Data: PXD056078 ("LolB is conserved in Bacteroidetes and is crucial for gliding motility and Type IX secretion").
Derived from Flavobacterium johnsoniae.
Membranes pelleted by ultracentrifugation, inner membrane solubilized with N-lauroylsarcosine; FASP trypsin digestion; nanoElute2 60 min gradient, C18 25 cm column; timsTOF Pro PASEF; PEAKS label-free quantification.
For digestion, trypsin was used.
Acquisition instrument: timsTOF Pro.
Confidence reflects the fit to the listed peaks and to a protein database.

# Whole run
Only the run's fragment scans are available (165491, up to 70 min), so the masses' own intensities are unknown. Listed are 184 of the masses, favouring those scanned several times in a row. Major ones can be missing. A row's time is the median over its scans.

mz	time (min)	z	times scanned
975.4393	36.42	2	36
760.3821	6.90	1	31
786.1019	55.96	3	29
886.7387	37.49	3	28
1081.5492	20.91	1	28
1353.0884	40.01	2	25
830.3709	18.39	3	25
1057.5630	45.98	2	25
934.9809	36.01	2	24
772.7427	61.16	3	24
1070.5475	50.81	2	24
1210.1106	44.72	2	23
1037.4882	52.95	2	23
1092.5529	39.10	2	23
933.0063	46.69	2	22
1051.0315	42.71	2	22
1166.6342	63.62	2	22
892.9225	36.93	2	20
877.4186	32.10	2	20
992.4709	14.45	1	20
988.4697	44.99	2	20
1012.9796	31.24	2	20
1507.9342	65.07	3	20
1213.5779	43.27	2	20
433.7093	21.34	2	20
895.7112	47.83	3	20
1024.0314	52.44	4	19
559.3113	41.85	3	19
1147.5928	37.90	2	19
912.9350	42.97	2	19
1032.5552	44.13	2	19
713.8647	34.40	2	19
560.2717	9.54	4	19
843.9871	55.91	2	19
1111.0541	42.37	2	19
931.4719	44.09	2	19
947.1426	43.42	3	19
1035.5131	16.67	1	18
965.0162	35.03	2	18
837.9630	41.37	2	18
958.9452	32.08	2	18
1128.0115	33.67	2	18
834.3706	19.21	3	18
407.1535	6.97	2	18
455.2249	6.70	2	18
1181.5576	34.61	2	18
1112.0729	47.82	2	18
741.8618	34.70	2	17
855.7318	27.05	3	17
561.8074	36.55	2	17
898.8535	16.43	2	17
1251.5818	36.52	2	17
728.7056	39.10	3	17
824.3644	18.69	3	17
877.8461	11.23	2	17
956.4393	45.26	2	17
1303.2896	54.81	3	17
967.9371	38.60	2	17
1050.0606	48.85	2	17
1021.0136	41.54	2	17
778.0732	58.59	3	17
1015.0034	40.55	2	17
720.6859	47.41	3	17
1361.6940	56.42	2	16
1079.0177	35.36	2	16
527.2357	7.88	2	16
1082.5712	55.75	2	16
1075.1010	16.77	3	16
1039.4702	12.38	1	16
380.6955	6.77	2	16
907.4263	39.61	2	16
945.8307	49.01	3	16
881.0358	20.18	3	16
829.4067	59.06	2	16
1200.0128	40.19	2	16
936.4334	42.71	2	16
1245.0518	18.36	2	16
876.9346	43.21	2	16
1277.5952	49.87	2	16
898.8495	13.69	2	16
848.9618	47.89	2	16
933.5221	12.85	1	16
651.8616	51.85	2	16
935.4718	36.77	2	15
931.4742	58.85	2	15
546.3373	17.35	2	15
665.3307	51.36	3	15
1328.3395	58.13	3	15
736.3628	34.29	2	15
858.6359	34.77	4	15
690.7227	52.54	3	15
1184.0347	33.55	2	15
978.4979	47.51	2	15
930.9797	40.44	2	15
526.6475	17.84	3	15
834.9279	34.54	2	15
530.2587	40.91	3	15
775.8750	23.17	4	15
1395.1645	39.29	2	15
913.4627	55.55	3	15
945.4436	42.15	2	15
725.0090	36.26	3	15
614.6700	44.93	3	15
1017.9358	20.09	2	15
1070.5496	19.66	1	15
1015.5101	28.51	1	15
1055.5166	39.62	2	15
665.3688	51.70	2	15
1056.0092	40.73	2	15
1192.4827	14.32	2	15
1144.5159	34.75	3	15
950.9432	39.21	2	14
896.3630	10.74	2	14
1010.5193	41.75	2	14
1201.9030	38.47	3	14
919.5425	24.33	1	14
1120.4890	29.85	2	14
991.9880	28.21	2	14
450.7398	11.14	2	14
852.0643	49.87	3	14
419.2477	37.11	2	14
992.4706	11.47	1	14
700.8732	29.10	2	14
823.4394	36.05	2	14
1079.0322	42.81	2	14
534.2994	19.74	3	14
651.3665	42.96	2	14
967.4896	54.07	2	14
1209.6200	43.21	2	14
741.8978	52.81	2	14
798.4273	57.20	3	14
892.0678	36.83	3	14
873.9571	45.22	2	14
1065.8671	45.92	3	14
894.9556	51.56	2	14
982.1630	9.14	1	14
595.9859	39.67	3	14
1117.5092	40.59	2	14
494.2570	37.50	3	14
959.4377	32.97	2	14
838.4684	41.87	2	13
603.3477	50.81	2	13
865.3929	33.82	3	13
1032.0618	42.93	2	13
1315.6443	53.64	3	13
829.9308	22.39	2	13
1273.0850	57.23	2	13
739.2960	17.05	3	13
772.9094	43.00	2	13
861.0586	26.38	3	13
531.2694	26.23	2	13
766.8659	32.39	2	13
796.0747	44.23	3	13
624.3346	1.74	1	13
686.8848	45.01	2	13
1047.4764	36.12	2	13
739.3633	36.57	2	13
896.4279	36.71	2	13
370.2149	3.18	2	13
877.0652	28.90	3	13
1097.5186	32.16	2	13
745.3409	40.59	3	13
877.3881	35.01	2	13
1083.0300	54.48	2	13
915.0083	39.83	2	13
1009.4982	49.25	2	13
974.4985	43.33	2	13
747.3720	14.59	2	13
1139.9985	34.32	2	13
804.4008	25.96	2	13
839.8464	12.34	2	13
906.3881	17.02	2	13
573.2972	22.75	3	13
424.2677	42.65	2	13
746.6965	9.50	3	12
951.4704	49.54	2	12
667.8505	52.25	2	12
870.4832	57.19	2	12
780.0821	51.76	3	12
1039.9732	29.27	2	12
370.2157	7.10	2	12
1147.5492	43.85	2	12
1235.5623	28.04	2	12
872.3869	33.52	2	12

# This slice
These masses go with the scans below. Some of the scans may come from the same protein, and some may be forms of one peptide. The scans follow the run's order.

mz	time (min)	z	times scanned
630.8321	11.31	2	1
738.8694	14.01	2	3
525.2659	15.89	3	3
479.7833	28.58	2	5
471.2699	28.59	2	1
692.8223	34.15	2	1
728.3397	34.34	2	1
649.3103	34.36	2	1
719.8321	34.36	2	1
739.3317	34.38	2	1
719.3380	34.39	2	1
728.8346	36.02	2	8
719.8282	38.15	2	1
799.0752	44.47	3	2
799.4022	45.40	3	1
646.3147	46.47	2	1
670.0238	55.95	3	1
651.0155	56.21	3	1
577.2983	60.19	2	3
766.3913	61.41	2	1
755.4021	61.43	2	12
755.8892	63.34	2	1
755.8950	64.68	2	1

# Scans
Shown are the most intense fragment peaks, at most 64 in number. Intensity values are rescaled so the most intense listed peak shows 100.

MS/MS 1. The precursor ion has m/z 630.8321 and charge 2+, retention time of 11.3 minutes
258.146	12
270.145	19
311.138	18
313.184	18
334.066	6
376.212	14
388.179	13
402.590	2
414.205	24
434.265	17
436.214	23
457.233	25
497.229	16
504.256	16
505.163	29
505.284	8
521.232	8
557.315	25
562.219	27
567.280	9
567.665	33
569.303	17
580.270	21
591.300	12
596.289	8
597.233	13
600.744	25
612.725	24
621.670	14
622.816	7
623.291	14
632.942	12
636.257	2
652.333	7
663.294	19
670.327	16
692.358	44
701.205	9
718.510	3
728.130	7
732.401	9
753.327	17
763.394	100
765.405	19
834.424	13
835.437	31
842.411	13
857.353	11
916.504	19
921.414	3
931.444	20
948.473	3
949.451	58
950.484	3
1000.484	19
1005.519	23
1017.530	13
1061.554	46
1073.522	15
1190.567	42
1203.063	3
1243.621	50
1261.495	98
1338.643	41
Best candidate: AQINAATSQTQK
Chance of being right: 99%
Protein: TonB-dependent receptor, plug (Fjoh_1490, A5FJU2)
Ions assigned: 376.212 [y3] | 591.300 [y5] | 692.358 [y6] | 763.394 [y7] | 834.424 [y8] | 948.473 [y9] | 1061.554 [y10] | 313.184 [b3] | 569.303 [b6] | 258.146 [y2-NH3] | 931.444 [y9-NH3] | 652.333 [b7-H2O] | 388.179 [ATSQ internal]

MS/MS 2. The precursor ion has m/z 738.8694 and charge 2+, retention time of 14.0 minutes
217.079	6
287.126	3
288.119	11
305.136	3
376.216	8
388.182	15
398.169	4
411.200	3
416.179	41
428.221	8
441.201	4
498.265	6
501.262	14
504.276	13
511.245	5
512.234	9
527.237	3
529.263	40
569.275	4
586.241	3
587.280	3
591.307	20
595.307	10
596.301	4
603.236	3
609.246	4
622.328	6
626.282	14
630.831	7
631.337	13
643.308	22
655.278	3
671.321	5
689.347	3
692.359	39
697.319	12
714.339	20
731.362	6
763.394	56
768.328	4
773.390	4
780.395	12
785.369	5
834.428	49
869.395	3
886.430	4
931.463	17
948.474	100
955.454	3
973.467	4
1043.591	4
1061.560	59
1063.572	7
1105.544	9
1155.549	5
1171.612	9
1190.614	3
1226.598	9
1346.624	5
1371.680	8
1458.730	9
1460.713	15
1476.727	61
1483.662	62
Against scan 1, the neutral mass is about 216.07 Da heavier. The peaks in common include scan 1's y3, y5, y6, y7, y8, y9 and y10. Shifted by that mass: scan 1's b3 to 529.263 (b5 here), b6 to 785.369 (b8 here).
Best candidate: TDAQINAATSQTQK
Chance of being right: 99%
Protein: TonB-dependent receptor, plug (Fjoh_1490, A5FJU2)
Ions assigned: 376.216 [y3] | 504.276 [y4] | 591.307 [y5] | 692.359 [y6] | 763.394 [y7] | 834.428 [y8] | 948.474 [y9] | 1061.560 [y10] | 595.307 [y11++] | 630.831 [y12++] | 217.079 [b2] | 288.119 [b3] | 416.179 [b4] | 529.263 [b5] | 643.308 [b6] | 714.339 [b7] | 785.369 [b8] | 886.430 [b9] | 973.467 [b10] | 931.463 [y9-NH3] | 1171.612 [y11-H2O] | 622.328 [y12-NH3++] | 398.169 [b4-H2O] | 511.245 [b5-H2O] | 512.234 [b5-NH3] | 626.282 [b6-NH3] | 697.319 [b7-NH3] | 869.395 [b9-NH3] | 955.454 [b10-H2O] | 388.182 [a4] | 1476.727 [precursor]

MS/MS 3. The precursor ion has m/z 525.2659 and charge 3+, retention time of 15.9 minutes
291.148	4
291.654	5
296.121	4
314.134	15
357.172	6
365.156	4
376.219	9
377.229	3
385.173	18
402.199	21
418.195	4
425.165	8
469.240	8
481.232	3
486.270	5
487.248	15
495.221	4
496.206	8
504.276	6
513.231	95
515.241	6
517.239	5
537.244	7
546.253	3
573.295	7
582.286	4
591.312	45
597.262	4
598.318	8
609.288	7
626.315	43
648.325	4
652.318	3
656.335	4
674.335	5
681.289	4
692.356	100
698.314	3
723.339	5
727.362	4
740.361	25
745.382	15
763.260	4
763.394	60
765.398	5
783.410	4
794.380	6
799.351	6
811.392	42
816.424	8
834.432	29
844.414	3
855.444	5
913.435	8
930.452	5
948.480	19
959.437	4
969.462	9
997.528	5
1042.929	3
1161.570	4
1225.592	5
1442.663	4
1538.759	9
Against scan 2, this peptide measures about 97.05 Da heavier. The peaks in common include scan 2's y3, y4, y5, y6, y7, y8 and y9. Shifted by that mass: that scan's b2 to 314.134 (b3 here), b3 to 385.173 (b4 here), b4 to 513.231 (b5 here), b5 to 626.315 (b6 here), b6 to 740.361 (b7 here).
Best candidate: PTDAQINAATSQTQK
Chance of being right: 99%
Protein: TonB-dependent receptor, plug (Fjoh_1490, A5FJU2)
Ions assigned: 376.219 [y3] | 504.276 [y4] | 591.312 [y5] | 692.356 [y6] | 763.394 [y7] | 834.432 [y8] | 948.480 [y9] | 314.134 [b3] | 385.173 [b4] | 513.231 [b5] | 626.315 [b6] | 740.361 [b7] | 811.392 [b8] | 486.270 [y4-H2O] | 487.248 [y4-NH3] | 573.295 [y5-H2O] | 745.382 [y7-H2O] | 816.424 [y8-H2O] | 930.452 [y9-H2O] | 296.121 [b3-H2O] | 495.221 [b5-H2O] | 496.206 [b5-NH3] | 609.288 [b6-NH3] | 723.339 [b7-NH3] | 794.380 [b8-NH3] | 598.318 [a6] | 418.195 [TSQT internal]

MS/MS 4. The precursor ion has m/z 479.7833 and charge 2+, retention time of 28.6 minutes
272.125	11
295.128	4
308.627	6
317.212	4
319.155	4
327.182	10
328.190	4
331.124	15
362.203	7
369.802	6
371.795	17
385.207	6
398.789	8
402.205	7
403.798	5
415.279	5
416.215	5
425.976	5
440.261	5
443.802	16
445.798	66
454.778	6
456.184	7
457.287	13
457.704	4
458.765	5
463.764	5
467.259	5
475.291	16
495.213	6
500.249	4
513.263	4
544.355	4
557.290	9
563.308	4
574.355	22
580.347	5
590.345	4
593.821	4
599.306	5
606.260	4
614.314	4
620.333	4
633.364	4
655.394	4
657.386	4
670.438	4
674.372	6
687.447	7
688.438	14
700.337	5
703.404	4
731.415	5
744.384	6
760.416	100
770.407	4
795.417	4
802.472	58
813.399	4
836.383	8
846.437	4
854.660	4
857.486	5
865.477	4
Best candidate: GVDLVISQK
Chance of being right: 99%
Protein: TonB-dependent receptor, plug (Fjoh_1490, A5FJU2)
Ions assigned: 362.203 [y3] | 475.291 [y4] | 574.355 [y5] | 687.447 [y6] | 802.472 [y7] | 272.125 [b3] | 385.207 [b4] | 795.417 [b8-NH3] | 328.190 [VDL internal]

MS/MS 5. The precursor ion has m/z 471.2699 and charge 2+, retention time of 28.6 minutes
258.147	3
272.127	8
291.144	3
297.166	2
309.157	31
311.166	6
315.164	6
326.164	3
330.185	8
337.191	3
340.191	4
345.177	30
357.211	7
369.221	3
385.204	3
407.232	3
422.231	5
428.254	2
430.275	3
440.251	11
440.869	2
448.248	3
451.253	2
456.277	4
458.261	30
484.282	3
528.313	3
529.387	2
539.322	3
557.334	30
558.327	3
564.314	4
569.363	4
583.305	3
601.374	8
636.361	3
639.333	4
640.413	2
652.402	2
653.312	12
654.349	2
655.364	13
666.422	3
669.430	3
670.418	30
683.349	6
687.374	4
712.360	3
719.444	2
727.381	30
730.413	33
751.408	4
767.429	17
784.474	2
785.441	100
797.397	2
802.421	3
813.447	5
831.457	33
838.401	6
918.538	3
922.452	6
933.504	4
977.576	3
Relative to scan 4, this peptide measures about 17.03 Da lighter. Recurring here: that scan's b3 and b4. Shifted by that mass: scan 4's y3 to 345.177, y4 to 458.261, y5 to 557.334, y6 to 670.418, y7 to 785.441.
Best candidate: GVDLVISQ(-nh3)K
Chance of being right: 75%
Close rivals: another sequence or form, probability 25%
Protein: TonB-dependent receptor, plug (Fjoh_1490, A5FJU2), if the peptide is right
Ions assigned: 258.147 [y2] | 345.177 [y3] | 458.261 [y4] | 557.334 [y5] | 670.418 [y6] | 785.441 [y7] | 272.127 [b3] | 385.204 [b4] | 484.282 [b5] | 440.251 [y4-H2O] | 539.322 [y5-H2O] | 652.402 [y6-H2O] | 767.429 [y7-H2O]

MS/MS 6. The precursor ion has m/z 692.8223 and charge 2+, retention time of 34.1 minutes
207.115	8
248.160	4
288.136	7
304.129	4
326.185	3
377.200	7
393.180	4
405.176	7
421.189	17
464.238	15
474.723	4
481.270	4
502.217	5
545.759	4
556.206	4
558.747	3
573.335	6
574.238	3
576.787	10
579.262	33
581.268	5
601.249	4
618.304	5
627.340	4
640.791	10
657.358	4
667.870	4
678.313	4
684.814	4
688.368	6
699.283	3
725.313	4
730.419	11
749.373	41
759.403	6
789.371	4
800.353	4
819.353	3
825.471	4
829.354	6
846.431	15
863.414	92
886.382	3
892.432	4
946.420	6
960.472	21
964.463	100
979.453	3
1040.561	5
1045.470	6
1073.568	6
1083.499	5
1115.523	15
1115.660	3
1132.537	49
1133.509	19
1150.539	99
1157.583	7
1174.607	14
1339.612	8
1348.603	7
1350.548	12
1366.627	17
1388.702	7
Best candidate: SFWTNGIDSETK
Chance of being right: 99%
Protein: TonB-dependent receptor, plug (Fjoh_1490, A5FJU2)
Ions assigned: 248.160 [y2] | 377.200 [y3] | 464.238 [y4] | 579.262 [y5] | 749.373 [y7] | 863.414 [y8] | 964.463 [y9] | 1150.539 [y10] | 421.189 [b3] | 1132.537 [y10-H2O] | 1133.509 [y10-NH3] | 640.791 [y11-NH3++] | 789.371 [b7-NH3] | 207.115 [a2] | 288.136 [WT internal]

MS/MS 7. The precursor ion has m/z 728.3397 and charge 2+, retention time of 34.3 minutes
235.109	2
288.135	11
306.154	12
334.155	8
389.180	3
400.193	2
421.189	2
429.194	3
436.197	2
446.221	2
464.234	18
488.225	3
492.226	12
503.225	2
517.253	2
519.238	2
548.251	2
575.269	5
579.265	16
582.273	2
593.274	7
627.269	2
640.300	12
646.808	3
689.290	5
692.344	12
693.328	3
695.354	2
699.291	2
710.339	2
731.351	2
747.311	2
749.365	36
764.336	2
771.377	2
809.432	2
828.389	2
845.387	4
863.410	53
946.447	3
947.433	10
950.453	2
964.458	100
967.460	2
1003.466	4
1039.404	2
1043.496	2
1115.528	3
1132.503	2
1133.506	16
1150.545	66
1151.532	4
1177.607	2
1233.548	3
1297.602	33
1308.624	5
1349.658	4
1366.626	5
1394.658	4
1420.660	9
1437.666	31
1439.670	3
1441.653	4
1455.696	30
Against scan 6, the neutral mass is about 71.03 Da heavier. Shared peaks include scan 6's y4, y5, y7, y8, y9 and y10. Shifted by that mass: that scan's b3 to 492.226 (b4 here).
Best candidate: ASFWTNGIDSETK
Chance of being right: 99%
Protein: TonB-dependent receptor, plug (Fjoh_1490, A5FJU2)
Ions assigned: 464.234 [y4] | 579.265 [y5] | 692.344 [y6] | 749.365 [y7] | 863.410 [y8] | 964.458 [y9] | 1150.545 [y10] | 1297.602 [y11] | 492.226 [b4] | 593.274 [b5] | 764.336 [b7] | 446.221 [y4-H2O] | 731.351 [y7-H2O] | 845.387 [y8-H2O] | 946.447 [y9-H2O] | 947.433 [y9-NH3] | 1133.506 [y10-NH3] | 640.300 [y11-H2O++] | 1366.626 [y12-H2O] | 288.135 [b3-H2O] | 575.269 [b5-H2O] | 747.311 [b7-NH3] | 235.109 [SF internal] | 334.155 [FW internal] | 421.189 [SFW internal]

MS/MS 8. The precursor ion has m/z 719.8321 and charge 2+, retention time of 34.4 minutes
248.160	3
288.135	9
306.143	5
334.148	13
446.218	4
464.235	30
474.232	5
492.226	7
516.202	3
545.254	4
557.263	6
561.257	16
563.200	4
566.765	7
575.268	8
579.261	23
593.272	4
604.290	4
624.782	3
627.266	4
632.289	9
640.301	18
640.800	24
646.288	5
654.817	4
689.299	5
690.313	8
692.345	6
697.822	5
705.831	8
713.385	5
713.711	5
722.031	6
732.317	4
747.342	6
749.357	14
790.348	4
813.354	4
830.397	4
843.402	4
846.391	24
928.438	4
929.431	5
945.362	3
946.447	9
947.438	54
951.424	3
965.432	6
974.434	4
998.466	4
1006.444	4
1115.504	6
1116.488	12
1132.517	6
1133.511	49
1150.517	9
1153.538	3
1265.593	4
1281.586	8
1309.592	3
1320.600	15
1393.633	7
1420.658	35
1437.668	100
Against scan 7, the neutral mass is about 17.02 Da lighter. The peaks in common include that scan's b4, b5, y4, y5, y6 and y7. Shifted by that mass: scan 7's y8 to 846.391, y9 to 947.438, y10 to 1133.511.
Best candidate: ASFWTN(-nh3)GIDSETK
Chance of being right: 90%
Protein: TonB-dependent receptor, plug (Fjoh_1490, A5FJU2)
Ions assigned: 248.160 [y2] | 464.235 [y4] | 579.261 [y5] | 692.345 [y6] | 749.357 [y7] | 846.391 [y8] | 947.438 [y9] | 1133.511 [y10] | 640.800 [y11++] | 306.143 [b3] | 492.226 [b4] | 593.272 [b5] | 446.218 [y4-H2O] | 561.257 [y5-H2O] | 929.431 [y9-H2O] | 1115.504 [y10-H2O] | 1116.488 [y10-NH3] | 632.289 [y11-NH3++] | 288.135 [b3-H2O] | 575.268 [b5-H2O]

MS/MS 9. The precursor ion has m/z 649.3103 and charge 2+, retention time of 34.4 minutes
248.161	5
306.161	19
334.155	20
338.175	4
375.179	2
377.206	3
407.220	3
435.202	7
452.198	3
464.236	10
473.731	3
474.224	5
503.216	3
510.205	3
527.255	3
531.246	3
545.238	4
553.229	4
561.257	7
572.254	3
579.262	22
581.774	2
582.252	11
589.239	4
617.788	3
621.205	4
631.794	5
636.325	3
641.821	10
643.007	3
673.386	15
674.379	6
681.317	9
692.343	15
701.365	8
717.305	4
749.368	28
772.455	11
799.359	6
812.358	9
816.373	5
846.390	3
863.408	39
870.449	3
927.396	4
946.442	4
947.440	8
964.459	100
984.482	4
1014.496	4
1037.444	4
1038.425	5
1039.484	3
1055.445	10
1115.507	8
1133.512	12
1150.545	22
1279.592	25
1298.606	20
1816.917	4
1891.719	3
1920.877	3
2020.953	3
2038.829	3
Against scan 6, the neutral mass is about 87.02 Da lighter. The peaks in common include that scan's y2, y3, y4, y5, y7, y8, y9 and y10.
Best candidate: FWTNGIDSETK
Chance of being right: 99%
Protein: TonB-dependent receptor, plug (Fjoh_1490, A5FJU2)
Ions assigned: 248.161 [y2] | 377.206 [y3] | 464.236 [y4] | 579.262 [y5] | 692.343 [y6] | 749.368 [y7] | 863.408 [y8] | 964.459 [y9] | 1150.545 [y10] | 334.155 [b2] | 435.202 [b3] | 561.257 [y5-H2O] | 846.390 [y8-NH3] | 946.442 [y9-H2O] | 947.440 [y9-NH3] | 473.731 [y9-H2O++] | 474.224 [y9-NH3++] | 589.239 [b5-NH3] | 816.373 [b7-H2O] | 306.161 [a2]

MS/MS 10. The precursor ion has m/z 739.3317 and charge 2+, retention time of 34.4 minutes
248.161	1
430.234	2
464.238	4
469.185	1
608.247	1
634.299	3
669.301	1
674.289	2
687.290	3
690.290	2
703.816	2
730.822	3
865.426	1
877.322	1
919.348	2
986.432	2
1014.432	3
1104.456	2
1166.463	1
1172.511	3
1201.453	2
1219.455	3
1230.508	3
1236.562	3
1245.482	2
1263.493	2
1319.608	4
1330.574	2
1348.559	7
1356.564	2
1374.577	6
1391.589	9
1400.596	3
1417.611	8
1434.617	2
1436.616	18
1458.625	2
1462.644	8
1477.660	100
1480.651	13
Best candidate: ASFWTNGIDSETK with a sodium ion in place of a proton (+21.982 Da) (unlocalised)
Chance of being right: 40%
Close rivals: another sequence or form, probability 60%
Protein: TonB-dependent receptor, plug (Fjoh_1490, A5FJU2), if the peptide is right
Ions assigned: 248.161 [y2] | 464.238 [y4] | 986.432 [y9] | 1172.511 [y10] | 1319.608 [y11] | 703.816 [y12++] | 1014.432 [b9] | 1230.508 [b11] | 690.290 [b6-NH3] | 730.822 [precursor-NH3++] | 1477.660 [precursor]

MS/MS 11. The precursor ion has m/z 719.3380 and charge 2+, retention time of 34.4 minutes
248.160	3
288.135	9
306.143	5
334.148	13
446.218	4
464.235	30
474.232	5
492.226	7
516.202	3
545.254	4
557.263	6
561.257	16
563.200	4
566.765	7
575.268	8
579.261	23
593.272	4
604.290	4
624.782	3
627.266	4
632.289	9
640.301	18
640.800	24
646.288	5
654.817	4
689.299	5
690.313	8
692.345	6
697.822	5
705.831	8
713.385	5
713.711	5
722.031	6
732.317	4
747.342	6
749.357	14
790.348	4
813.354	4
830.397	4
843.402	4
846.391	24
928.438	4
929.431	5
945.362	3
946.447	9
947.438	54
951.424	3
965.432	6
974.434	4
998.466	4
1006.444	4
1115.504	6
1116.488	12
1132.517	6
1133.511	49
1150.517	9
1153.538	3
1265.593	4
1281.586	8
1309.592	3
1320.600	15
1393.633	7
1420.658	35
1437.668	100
Best candidate: ASFWT(-h2o)NGIDSETK
Chance of being right: 50%
Close rivals: another sequence or form, probability 50%
Protein: TonB-dependent receptor, plug (Fjoh_1490, A5FJU2), if the peptide is right
Ions assigned: 248.160 [y2] | 464.235 [y4] | 579.261 [y5] | 692.345 [y6] | 749.357 [y7] | 946.447 [y9] | 1132.517 [y10] | 566.765 [y10++] | 640.301 [y11++] | 306.143 [b3] | 492.226 [b4] | 689.299 [b6] | 974.434 [b9] | 446.218 [y4-H2O] | 561.257 [y5-H2O] | 846.391 [y8-NH3] | 928.438 [y9-H2O] | 1115.504 [y10-NH3] | 288.135 [b3-H2O] | 1437.668 [precursor] | 640.800 [y11++ isotope]

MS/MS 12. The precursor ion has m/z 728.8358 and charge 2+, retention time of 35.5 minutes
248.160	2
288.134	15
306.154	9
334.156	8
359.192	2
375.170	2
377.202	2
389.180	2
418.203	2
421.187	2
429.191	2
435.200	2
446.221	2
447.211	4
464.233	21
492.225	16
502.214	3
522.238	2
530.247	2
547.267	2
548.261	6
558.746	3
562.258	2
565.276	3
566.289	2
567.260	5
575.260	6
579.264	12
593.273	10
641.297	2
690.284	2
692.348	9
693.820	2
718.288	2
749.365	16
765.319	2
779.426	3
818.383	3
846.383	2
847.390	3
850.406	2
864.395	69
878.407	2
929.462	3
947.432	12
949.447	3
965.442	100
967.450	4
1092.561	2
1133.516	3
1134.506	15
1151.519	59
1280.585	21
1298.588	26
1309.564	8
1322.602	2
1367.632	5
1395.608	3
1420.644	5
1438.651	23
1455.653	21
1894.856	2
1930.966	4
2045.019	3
Against scan 7, this peptide measures about 0.99 Da heavier. The peaks in common include scan 7's b4, b5, y4, y5, y6 and y7. Moved by the same mass: that scan's b7 to 765.319, y8 to 864.395, y9 to 965.442, y10 to 1151.519, y11 to 1298.588.
Best candidate: ASFWTN(deam)GIDSETK
Chance of being right: 99%
Protein: TonB-dependent receptor, plug (Fjoh_1490, A5FJU2)
Ions assigned: 248.160 [y2] | 377.202 [y3] | 464.233 [y4] | 579.264 [y5] | 692.348 [y6] | 749.365 [y7] | 864.395 [y8] | 965.442 [y9] | 1151.519 [y10] | 1298.588 [y11] | 492.225 [b4] | 593.273 [b5] | 765.319 [b7] | 878.407 [b8] | 359.192 [y3-H2O] | 446.221 [y4-H2O] | 447.211 [y4-NH3] | 846.383 [y8-H2O] | 947.432 [y9-H2O] | 1133.516 [y10-H2O] | 1134.506 [y10-NH3] | 567.260 [y10-H2O++] | 1280.585 [y11-H2O] | 288.134 [b3-H2O] | 575.260 [b5-H2O] | 690.284 [b6-H2O] | 565.276 [a5] | 850.406 [a8] | 334.156 [FW internal] | 421.187 [SFW internal] | 435.200 [FWT internal] | 522.238 [SFWT internal]

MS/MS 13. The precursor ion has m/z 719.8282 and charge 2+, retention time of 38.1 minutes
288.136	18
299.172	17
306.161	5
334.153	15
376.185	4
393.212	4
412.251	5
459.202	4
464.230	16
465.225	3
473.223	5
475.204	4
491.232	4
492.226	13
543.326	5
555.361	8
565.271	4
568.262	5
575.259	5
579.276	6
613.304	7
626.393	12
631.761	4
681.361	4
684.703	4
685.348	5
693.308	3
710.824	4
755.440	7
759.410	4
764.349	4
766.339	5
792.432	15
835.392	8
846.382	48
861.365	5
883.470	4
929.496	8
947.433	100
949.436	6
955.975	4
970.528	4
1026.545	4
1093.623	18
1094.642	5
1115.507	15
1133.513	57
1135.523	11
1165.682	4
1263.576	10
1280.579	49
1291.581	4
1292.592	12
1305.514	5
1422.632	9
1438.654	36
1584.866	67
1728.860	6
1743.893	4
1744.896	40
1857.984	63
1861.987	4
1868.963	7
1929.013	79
Best candidate: ASFWTN(-nh3)GIDSETK
Chance of being right: 35%
Close rivals: another sequence or form, probability 65%
Protein: TonB-dependent receptor, plug (Fjoh_1490, A5FJU2), if the peptide is right
Ions assigned: 464.230 [y4] | 846.382 [y8] | 947.433 [y9] | 1133.513 [y10] | 1280.579 [y11] | 492.226 [b4] | 1115.507 [y10-H2O] | 288.136 [b3-H2O] | 575.259 [b5-H2O] | 710.824 [precursor-H2O++] | 1438.654 [precursor]

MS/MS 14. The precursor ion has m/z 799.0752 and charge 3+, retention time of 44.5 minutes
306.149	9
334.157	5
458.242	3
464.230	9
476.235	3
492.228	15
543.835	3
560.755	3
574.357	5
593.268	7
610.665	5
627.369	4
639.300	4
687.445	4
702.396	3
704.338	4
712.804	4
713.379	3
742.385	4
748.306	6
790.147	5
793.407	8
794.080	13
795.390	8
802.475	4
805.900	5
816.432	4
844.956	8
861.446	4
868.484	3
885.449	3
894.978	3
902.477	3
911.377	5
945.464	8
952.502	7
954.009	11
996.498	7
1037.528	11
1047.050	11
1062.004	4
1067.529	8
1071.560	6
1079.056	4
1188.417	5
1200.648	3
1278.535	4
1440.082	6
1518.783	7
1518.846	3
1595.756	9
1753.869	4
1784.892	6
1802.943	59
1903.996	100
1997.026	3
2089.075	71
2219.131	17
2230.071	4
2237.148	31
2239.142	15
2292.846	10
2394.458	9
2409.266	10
Relative to scan 7, the neutral mass is about 939.54 Da heavier. Recurring here: scan 7's b4 and b5. Shifted by that mass: scan 7's y5 to 1518.783 (y14 here), y8 to 1802.943 (y17 here), y9 to 1903.996 (y18 here), y11 to 2237.148 (y20 here).
Best candidate: ASFWTNGIDSETKGVDLVISQK
Chance of being right: 99%
Protein: TonB-dependent receptor, plug (Fjoh_1490, A5FJU2)
Ions assigned: 574.357 [y5] | 687.445 [y6] | 802.475 [y7] | 543.835 [y10++] | 702.396 [y13++] | 1518.783 [y14] | 816.432 [y15++] | 844.956 [y16++] | 1802.943 [y17] | 1903.996 [y18] | 952.502 [y18++] | 2237.148 [y20] | 306.149 [b3] | 492.228 [b4] | 593.268 [b5] | 2219.131 [y20-H2O] | 464.230 [a4] | 793.407 [precursor-NH3+++] | 334.157 [FW internal]

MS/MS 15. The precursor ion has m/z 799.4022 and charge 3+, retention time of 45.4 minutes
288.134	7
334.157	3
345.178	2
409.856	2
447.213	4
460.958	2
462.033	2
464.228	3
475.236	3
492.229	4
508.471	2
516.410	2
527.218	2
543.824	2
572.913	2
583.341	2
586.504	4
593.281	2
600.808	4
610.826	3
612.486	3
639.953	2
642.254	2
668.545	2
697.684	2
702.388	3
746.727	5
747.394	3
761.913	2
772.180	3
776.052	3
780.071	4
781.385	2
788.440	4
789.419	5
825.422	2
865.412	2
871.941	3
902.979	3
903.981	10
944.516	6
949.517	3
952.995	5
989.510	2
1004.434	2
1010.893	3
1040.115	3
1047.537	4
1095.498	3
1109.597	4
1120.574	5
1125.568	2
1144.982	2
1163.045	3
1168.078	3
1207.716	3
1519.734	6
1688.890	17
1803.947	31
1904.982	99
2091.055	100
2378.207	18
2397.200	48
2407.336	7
Against scan 14, the neutral mass is about 0.98 Da heavier. The peaks in common include that scan's b4, b5, y10++ and y13++. Shifted by that mass, divided by the ion's charge: that scan's y17 to 1803.947, y18 to 1904.982, y18++ to 952.995.
Best candidate: ASFWTN(deam)GIDSETKGVDLVISQK
Chance of being right: 80%
Close rivals: another sequence or form, probability 20%
Protein: TonB-dependent receptor, plug (Fjoh_1490, A5FJU2), if the peptide is right
Ions assigned: 543.824 [y10++] | 702.388 [y13++] | 1688.890 [y16] | 1803.947 [y17] | 1904.982 [y18] | 952.995 [y18++] | 2091.055 [y19] | 492.229 [b4] | 593.281 [b5] | 1125.568 [b21++] | 345.178 [y3-NH3] | 288.134 [b3-H2O] | 464.228 [a4] | 334.157 [FW internal]

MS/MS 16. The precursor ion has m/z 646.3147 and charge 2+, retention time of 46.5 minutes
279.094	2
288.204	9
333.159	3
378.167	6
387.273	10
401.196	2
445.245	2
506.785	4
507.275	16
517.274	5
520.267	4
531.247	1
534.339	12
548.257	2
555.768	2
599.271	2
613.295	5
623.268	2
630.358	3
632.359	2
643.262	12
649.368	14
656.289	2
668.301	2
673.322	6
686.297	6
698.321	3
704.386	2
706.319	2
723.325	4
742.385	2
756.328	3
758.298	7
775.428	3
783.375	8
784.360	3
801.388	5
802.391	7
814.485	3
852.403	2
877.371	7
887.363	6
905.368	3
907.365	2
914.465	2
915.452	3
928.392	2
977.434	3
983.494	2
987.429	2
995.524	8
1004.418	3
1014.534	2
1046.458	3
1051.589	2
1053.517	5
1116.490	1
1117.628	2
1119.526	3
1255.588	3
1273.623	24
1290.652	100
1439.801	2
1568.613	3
Best candidate: YDVIQDFVIR with an aluminium ion in place of three protons (+23.958 Da) (unlocalised)
Chance of being right: 90%
Protein: TonB-dependent receptor, plug (Fjoh_1490, A5FJU2)
Ions assigned: 288.204 [y2] | 387.273 [y3] | 534.339 [y4] | 673.322 [y5] | 801.388 [y6] | 401.196 [y6++] | 914.465 [y7] | 507.275 [y8++] | 279.094 [b2] | 378.167 [b3] | 758.298 [b6] | 905.368 [b7] | 1004.418 [b8] | 656.289 [y5-NH3] | 783.375 [y6-H2O] | 784.360 [y6-NH3] | 995.524 [y8-H2O] | 887.363 [b7-H2O] | 877.371 [a7]

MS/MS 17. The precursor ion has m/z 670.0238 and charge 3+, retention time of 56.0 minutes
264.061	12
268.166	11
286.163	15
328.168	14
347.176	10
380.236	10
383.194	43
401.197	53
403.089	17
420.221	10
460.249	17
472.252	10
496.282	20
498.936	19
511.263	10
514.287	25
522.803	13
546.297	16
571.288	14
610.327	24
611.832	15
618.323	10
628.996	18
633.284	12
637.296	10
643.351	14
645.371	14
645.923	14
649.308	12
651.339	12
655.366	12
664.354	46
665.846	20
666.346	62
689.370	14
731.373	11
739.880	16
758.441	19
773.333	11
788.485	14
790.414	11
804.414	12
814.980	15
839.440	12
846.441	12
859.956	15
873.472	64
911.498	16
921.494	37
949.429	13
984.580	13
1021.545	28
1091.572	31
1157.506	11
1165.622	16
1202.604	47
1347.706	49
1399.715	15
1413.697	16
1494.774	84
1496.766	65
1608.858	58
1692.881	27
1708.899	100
Best candidate: DALTLFQQAFDLK(cam)GVER
Chance of being right: 75%
Close rivals: another sequence or form, probability 25%
Protein: TonB-dependent receptor, plug (Fjoh_1490, A5FJU2), if the peptide is right
Ions assigned: 460.249 [y4] | 645.371 [y5] | 758.441 [y6] | 873.472 [y7] | 1091.572 [y9] | 546.297 [y9++] | 610.327 [y10++] | 1347.706 [y11] | 1494.774 [y12] | 1708.899 [y14] | 911.498 [y15++] | 401.197 [b4] | 514.287 [b5] | 1202.604 [y10-NH3] | 665.846 [y11-NH3++] | 846.441 [y14-NH3++] | 383.194 [b4-H2O] | 496.282 [b5-H2O] | 643.351 [b6-H2O] | 664.354 [precursor-NH3+++]

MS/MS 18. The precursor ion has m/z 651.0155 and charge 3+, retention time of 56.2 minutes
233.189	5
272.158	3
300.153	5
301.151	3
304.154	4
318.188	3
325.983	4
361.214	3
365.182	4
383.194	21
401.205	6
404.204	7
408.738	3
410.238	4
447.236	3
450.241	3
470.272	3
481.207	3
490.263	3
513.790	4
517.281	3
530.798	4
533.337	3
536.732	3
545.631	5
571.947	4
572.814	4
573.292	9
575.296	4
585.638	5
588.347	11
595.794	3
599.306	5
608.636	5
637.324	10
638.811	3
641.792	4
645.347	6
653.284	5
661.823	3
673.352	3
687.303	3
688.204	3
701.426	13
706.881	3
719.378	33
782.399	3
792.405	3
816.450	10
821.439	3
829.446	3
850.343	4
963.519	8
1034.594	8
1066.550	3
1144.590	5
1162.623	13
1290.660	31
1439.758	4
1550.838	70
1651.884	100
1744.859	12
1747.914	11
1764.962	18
Best candidate: DALTLFQQAFDLKGVER
Chance of being right: 99%
Protein: TonB-dependent receptor, plug (Fjoh_1490, A5FJU2)
Ions assigned: 588.347 [y5] | 701.426 [y6] | 816.450 [y7] | 408.738 [y7++] | 963.519 [y8] | 1162.623 [y10] | 1290.660 [y11] | 719.378 [y12++] | 1550.838 [y13] | 1651.884 [y14] | 1764.962 [y15] | 300.153 [b3] | 401.205 [b4] | 1144.590 [y10-H2O] | 572.814 [y10-H2O++] | 573.292 [y10-NH3++] | 637.324 [y11-NH3++] | 1747.914 [y15-NH3] | 383.194 [b4-H2O] | 272.158 [a3] | 645.347 [precursor-NH3+++] | 490.263 [TLFQ internal] | 517.281 [LFQQ internal]

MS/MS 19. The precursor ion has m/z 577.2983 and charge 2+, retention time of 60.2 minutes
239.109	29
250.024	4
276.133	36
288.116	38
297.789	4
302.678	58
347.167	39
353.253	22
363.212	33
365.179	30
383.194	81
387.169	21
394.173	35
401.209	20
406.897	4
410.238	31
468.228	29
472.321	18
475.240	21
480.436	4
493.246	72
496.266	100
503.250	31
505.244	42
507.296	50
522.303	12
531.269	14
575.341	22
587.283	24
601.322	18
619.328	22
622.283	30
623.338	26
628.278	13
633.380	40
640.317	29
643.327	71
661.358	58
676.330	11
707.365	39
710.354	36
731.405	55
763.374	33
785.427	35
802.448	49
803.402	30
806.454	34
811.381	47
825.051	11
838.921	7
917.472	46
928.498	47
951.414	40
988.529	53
Best candidate: DALTLFQQAF
Chance of being right: 99%
Protein: TonB-dependent receptor, plug (Fjoh_1490, A5FJU2)
Ions assigned: 365.179 [y3] | 493.246 [y4] | 640.317 [y5] | 401.209 [b4] | 661.358 [b6] | 917.472 [b8] | 988.529 [b9] | 383.194 [b4-H2O]

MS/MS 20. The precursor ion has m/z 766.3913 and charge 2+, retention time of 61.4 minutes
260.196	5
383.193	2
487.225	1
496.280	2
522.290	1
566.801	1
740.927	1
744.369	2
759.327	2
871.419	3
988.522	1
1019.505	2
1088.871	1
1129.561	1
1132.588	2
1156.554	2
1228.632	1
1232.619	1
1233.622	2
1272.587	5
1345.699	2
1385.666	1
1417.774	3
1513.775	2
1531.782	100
Compared with scan 18, this peptide measures about 419.26 Da lighter. Shifted by that mass: that scan's y11 to 871.419 (y7 here), y14 to 1232.619 (y10 here), y15 to 1345.699 (y11 here).
Best candidate: DALTLFQQAFDLK + a sodium ion in place of a proton (+21.982 Da) (site open)
Chance of being right: 90%
Protein: TonB-dependent receptor, plug (Fjoh_1490, A5FJU2)
Ions assigned: 260.196 [y2] | 871.419 [y7] | 1232.619 [y10] | 1345.699 [y11] | 988.522 [b9] | 1272.587 [b11] | 1385.666 [b12] | 383.193 [b4-H2O] | 496.280 [b5-H2O] | 1233.622 [y10 isotope]

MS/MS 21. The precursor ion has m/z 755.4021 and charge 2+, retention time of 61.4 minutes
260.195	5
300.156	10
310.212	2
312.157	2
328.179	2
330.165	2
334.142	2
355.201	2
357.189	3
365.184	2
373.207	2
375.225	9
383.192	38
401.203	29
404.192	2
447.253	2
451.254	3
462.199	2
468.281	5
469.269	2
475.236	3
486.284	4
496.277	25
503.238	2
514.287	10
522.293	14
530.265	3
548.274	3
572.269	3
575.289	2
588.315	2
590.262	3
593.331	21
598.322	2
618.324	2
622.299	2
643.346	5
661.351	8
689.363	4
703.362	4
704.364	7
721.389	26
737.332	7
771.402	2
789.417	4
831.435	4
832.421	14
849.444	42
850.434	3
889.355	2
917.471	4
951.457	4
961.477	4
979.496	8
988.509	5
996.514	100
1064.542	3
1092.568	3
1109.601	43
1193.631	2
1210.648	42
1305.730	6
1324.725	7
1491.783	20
Compared with scan 20, this peptide measures about 21.98 Da lighter. Recurring here: that scan's b9 and y2. Shifted by that mass: scan 20's y7 to 849.444, y10 to 1210.648.
Best candidate: DALTLFQQAFDLK
Chance of being right: 99%
Protein: TonB-dependent receptor, plug (Fjoh_1490, A5FJU2)
Ions assigned: 260.195 [y2] | 375.225 [y3] | 522.293 [y4] | 593.331 [y5] | 721.389 [y6] | 849.444 [y7] | 996.514 [y8] | 1109.601 [y9] | 1210.648 [y10] | 300.156 [b3] | 401.203 [b4] | 514.287 [b5] | 661.351 [b6] | 789.417 [b7] | 917.471 [b8] | 988.509 [b9] | 704.364 [y6-NH3] | 831.435 [y7-H2O] | 832.421 [y7-NH3] | 979.496 [y8-NH3] | 1092.568 [y9-NH3] | 1193.631 [y10-NH3] | 1305.730 [y11-H2O] | 383.192 [b4-H2O] | 496.277 [b5-H2O] | 643.346 [b6-H2O] | 771.402 [b7-H2O] | 373.207 [a4] | 334.142 [AFD internal] | 404.192 [FQQ internal] | 462.199 [QAFD internal]

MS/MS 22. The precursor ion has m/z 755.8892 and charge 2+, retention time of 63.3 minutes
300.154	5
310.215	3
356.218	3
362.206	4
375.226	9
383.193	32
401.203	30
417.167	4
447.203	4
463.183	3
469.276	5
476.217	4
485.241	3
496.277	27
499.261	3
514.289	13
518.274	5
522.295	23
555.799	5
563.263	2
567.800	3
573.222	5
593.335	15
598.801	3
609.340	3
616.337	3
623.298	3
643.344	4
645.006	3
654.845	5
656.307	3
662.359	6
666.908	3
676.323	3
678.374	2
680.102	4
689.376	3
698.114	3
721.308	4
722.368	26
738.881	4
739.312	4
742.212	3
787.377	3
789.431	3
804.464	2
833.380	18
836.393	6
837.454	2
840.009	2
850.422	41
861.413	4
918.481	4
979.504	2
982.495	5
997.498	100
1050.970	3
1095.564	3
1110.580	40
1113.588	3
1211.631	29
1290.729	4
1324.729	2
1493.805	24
Compared with scan 21, this peptide measures about 0.97 Da heavier. The peaks in common include that scan's b3, b4, b5, y3, y4 and y5. Shifted by that mass: scan 21's y6 to 722.368, y7 to 850.422, y8 to 997.498, y9 to 1110.580, y10 to 1211.631.
Best candidate: DALTLFQQ(deam)AFDLK
Chance of being right: 95%
Protein: TonB-dependent receptor, plug (Fjoh_1490, A5FJU2)
Ions assigned: 375.226 [y3] | 522.295 [y4] | 593.335 [y5] | 722.368 [y6] | 850.422 [y7] | 997.498 [y8] | 499.261 [y8++] | 1110.580 [y9] | 555.799 [y9++] | 1211.631 [y10] | 1324.729 [y11] | 300.154 [b3] | 401.203 [b4] | 514.289 [b5] | 979.504 [y8-H2O] | 689.376 [y12-H2O++] | 383.193 [b4-H2O] | 496.277 [b5-H2O] | 643.344 [b6-H2O] | 362.206 [TLF internal] | 463.183 [Q(deam)AFD internal] | 476.217 [FQQ(deam)A internal]

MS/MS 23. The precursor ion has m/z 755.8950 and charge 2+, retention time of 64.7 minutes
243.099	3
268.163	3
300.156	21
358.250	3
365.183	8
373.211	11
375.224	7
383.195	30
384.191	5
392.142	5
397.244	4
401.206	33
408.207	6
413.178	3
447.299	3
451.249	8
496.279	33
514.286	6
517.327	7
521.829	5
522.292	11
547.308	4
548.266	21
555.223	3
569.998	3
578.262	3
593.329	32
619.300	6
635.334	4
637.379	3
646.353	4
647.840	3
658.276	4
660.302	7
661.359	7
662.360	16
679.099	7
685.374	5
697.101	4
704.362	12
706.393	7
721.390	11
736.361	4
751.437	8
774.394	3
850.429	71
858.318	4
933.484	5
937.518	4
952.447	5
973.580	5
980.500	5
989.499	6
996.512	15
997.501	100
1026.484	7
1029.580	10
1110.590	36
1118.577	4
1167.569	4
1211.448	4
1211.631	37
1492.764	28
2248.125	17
The same precursor as scan 22. A modification may sit on another residue here, which would move the fragments between the two sites. Shared peaks include scan 22's b5, y3, y4, y5, y7, y8, y9 and y10.
Best candidate: DALTLFQ(deam)QAFDLK
Chance of being right: 99%
Protein: TonB-dependent receptor, plug (Fjoh_1490, A5FJU2)
Ions assigned: 375.224 [y3] | 522.292 [y4] | 593.329 [y5] | 721.390 [y6] | 850.429 [y7] | 997.501 [y8] | 1110.590 [y9] | 1211.631 [y10] | 300.156 [b3] | 401.206 [b4] | 514.286 [b5] | 661.359 [b6] | 989.499 [b9] | 704.362 [y6-NH3] | 383.195 [b4-H2O] | 496.279 [b5-H2O] | 373.211 [a4]

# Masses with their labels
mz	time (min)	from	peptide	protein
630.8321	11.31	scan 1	AQINAATSQTQK	TonB-dependent receptor, plug (A5FJU2)
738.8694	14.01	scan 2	TDAQINAATSQTQK	TonB-dependent receptor, plug (A5FJU2)
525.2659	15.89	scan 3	PTDAQINAATSQTQK	TonB-dependent receptor, plug (A5FJU2)
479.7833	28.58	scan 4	GVDLVISQK	TonB-dependent receptor, plug (A5FJU2)
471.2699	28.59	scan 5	GVDLVISQ(-nh3)K (uncertain)	TonB-dependent receptor, plug (A5FJU2), if the peptide is right
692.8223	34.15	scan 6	SFWTNGIDSETK	TonB-dependent receptor, plug (A5FJU2)
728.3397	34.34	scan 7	ASFWTNGIDSETK	TonB-dependent receptor, plug (A5FJU2)
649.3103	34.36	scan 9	FWTNGIDSETK	TonB-dependent receptor, plug (A5FJU2)
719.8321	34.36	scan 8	ASFWTN(-nh3)GIDSETK	TonB-dependent receptor, plug (A5FJU2)
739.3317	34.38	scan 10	ASFWTNGIDSETK with a sodium ion in place of a proton (+21.982 Da); the site is not settled (only a guess)	TonB-dependent receptor, plug (A5FJU2), if the peptide is right
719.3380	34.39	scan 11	ASFWT(-h2o)NGIDSETK (only a guess)	TonB-dependent receptor, plug (A5FJU2), if the peptide is right
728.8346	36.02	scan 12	ASFWTN(deam)GIDSETK	TonB-dependent receptor, plug (A5FJU2)
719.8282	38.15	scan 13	ASFWTN(-nh3)GIDSETK (only a guess)	TonB-dependent receptor, plug (A5FJU2), if the peptide is right
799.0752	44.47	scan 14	ASFWTNGIDSETKGVDLVISQK	TonB-dependent receptor, plug (A5FJU2)
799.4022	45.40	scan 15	ASFWTN(deam)GIDSETKGVDLVISQK (uncertain)	TonB-dependent receptor, plug (A5FJU2), if the peptide is right
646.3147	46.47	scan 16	YDVIQDFVIR and an aluminium ion in place of three protons (+23.958 Da), position not fixed by the fragments	TonB-dependent receptor, plug (A5FJU2)
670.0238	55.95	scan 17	DALTLFQQAFDLK(cam)GVER (uncertain)	TonB-dependent receptor, plug (A5FJU2), if the peptide is right
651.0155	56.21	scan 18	DALTLFQQAFDLKGVER	TonB-dependent receptor, plug (A5FJU2)
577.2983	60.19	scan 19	DALTLFQQAF	TonB-dependent receptor, plug (A5FJU2)
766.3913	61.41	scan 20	DALTLFQQAFDLK with a sodium ion in place of a proton (+21.982 Da); the site is not settled	TonB-dependent receptor, plug (A5FJU2)
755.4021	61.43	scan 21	DALTLFQQAFDLK	TonB-dependent receptor, plug (A5FJU2)
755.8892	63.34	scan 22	DALTLFQQ(deam)AFDLK	TonB-dependent receptor, plug (A5FJU2)
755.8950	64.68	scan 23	DALTLFQ(deam)QAFDLK	TonB-dependent receptor, plug (A5FJU2)

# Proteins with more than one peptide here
- Scans 1, 2, 3, 4, 6, 7, 8, 9, 12, 14, 16, 18, 19, 20, 21, 22 and 23: 12 peptides of TonB-dependent receptor, plug (Fjoh_1490, A5FJU2). These scans cover residues 701-764 of its 948 residues. Scans 5, 10, 11, 13, 15 and 17 may belong here too.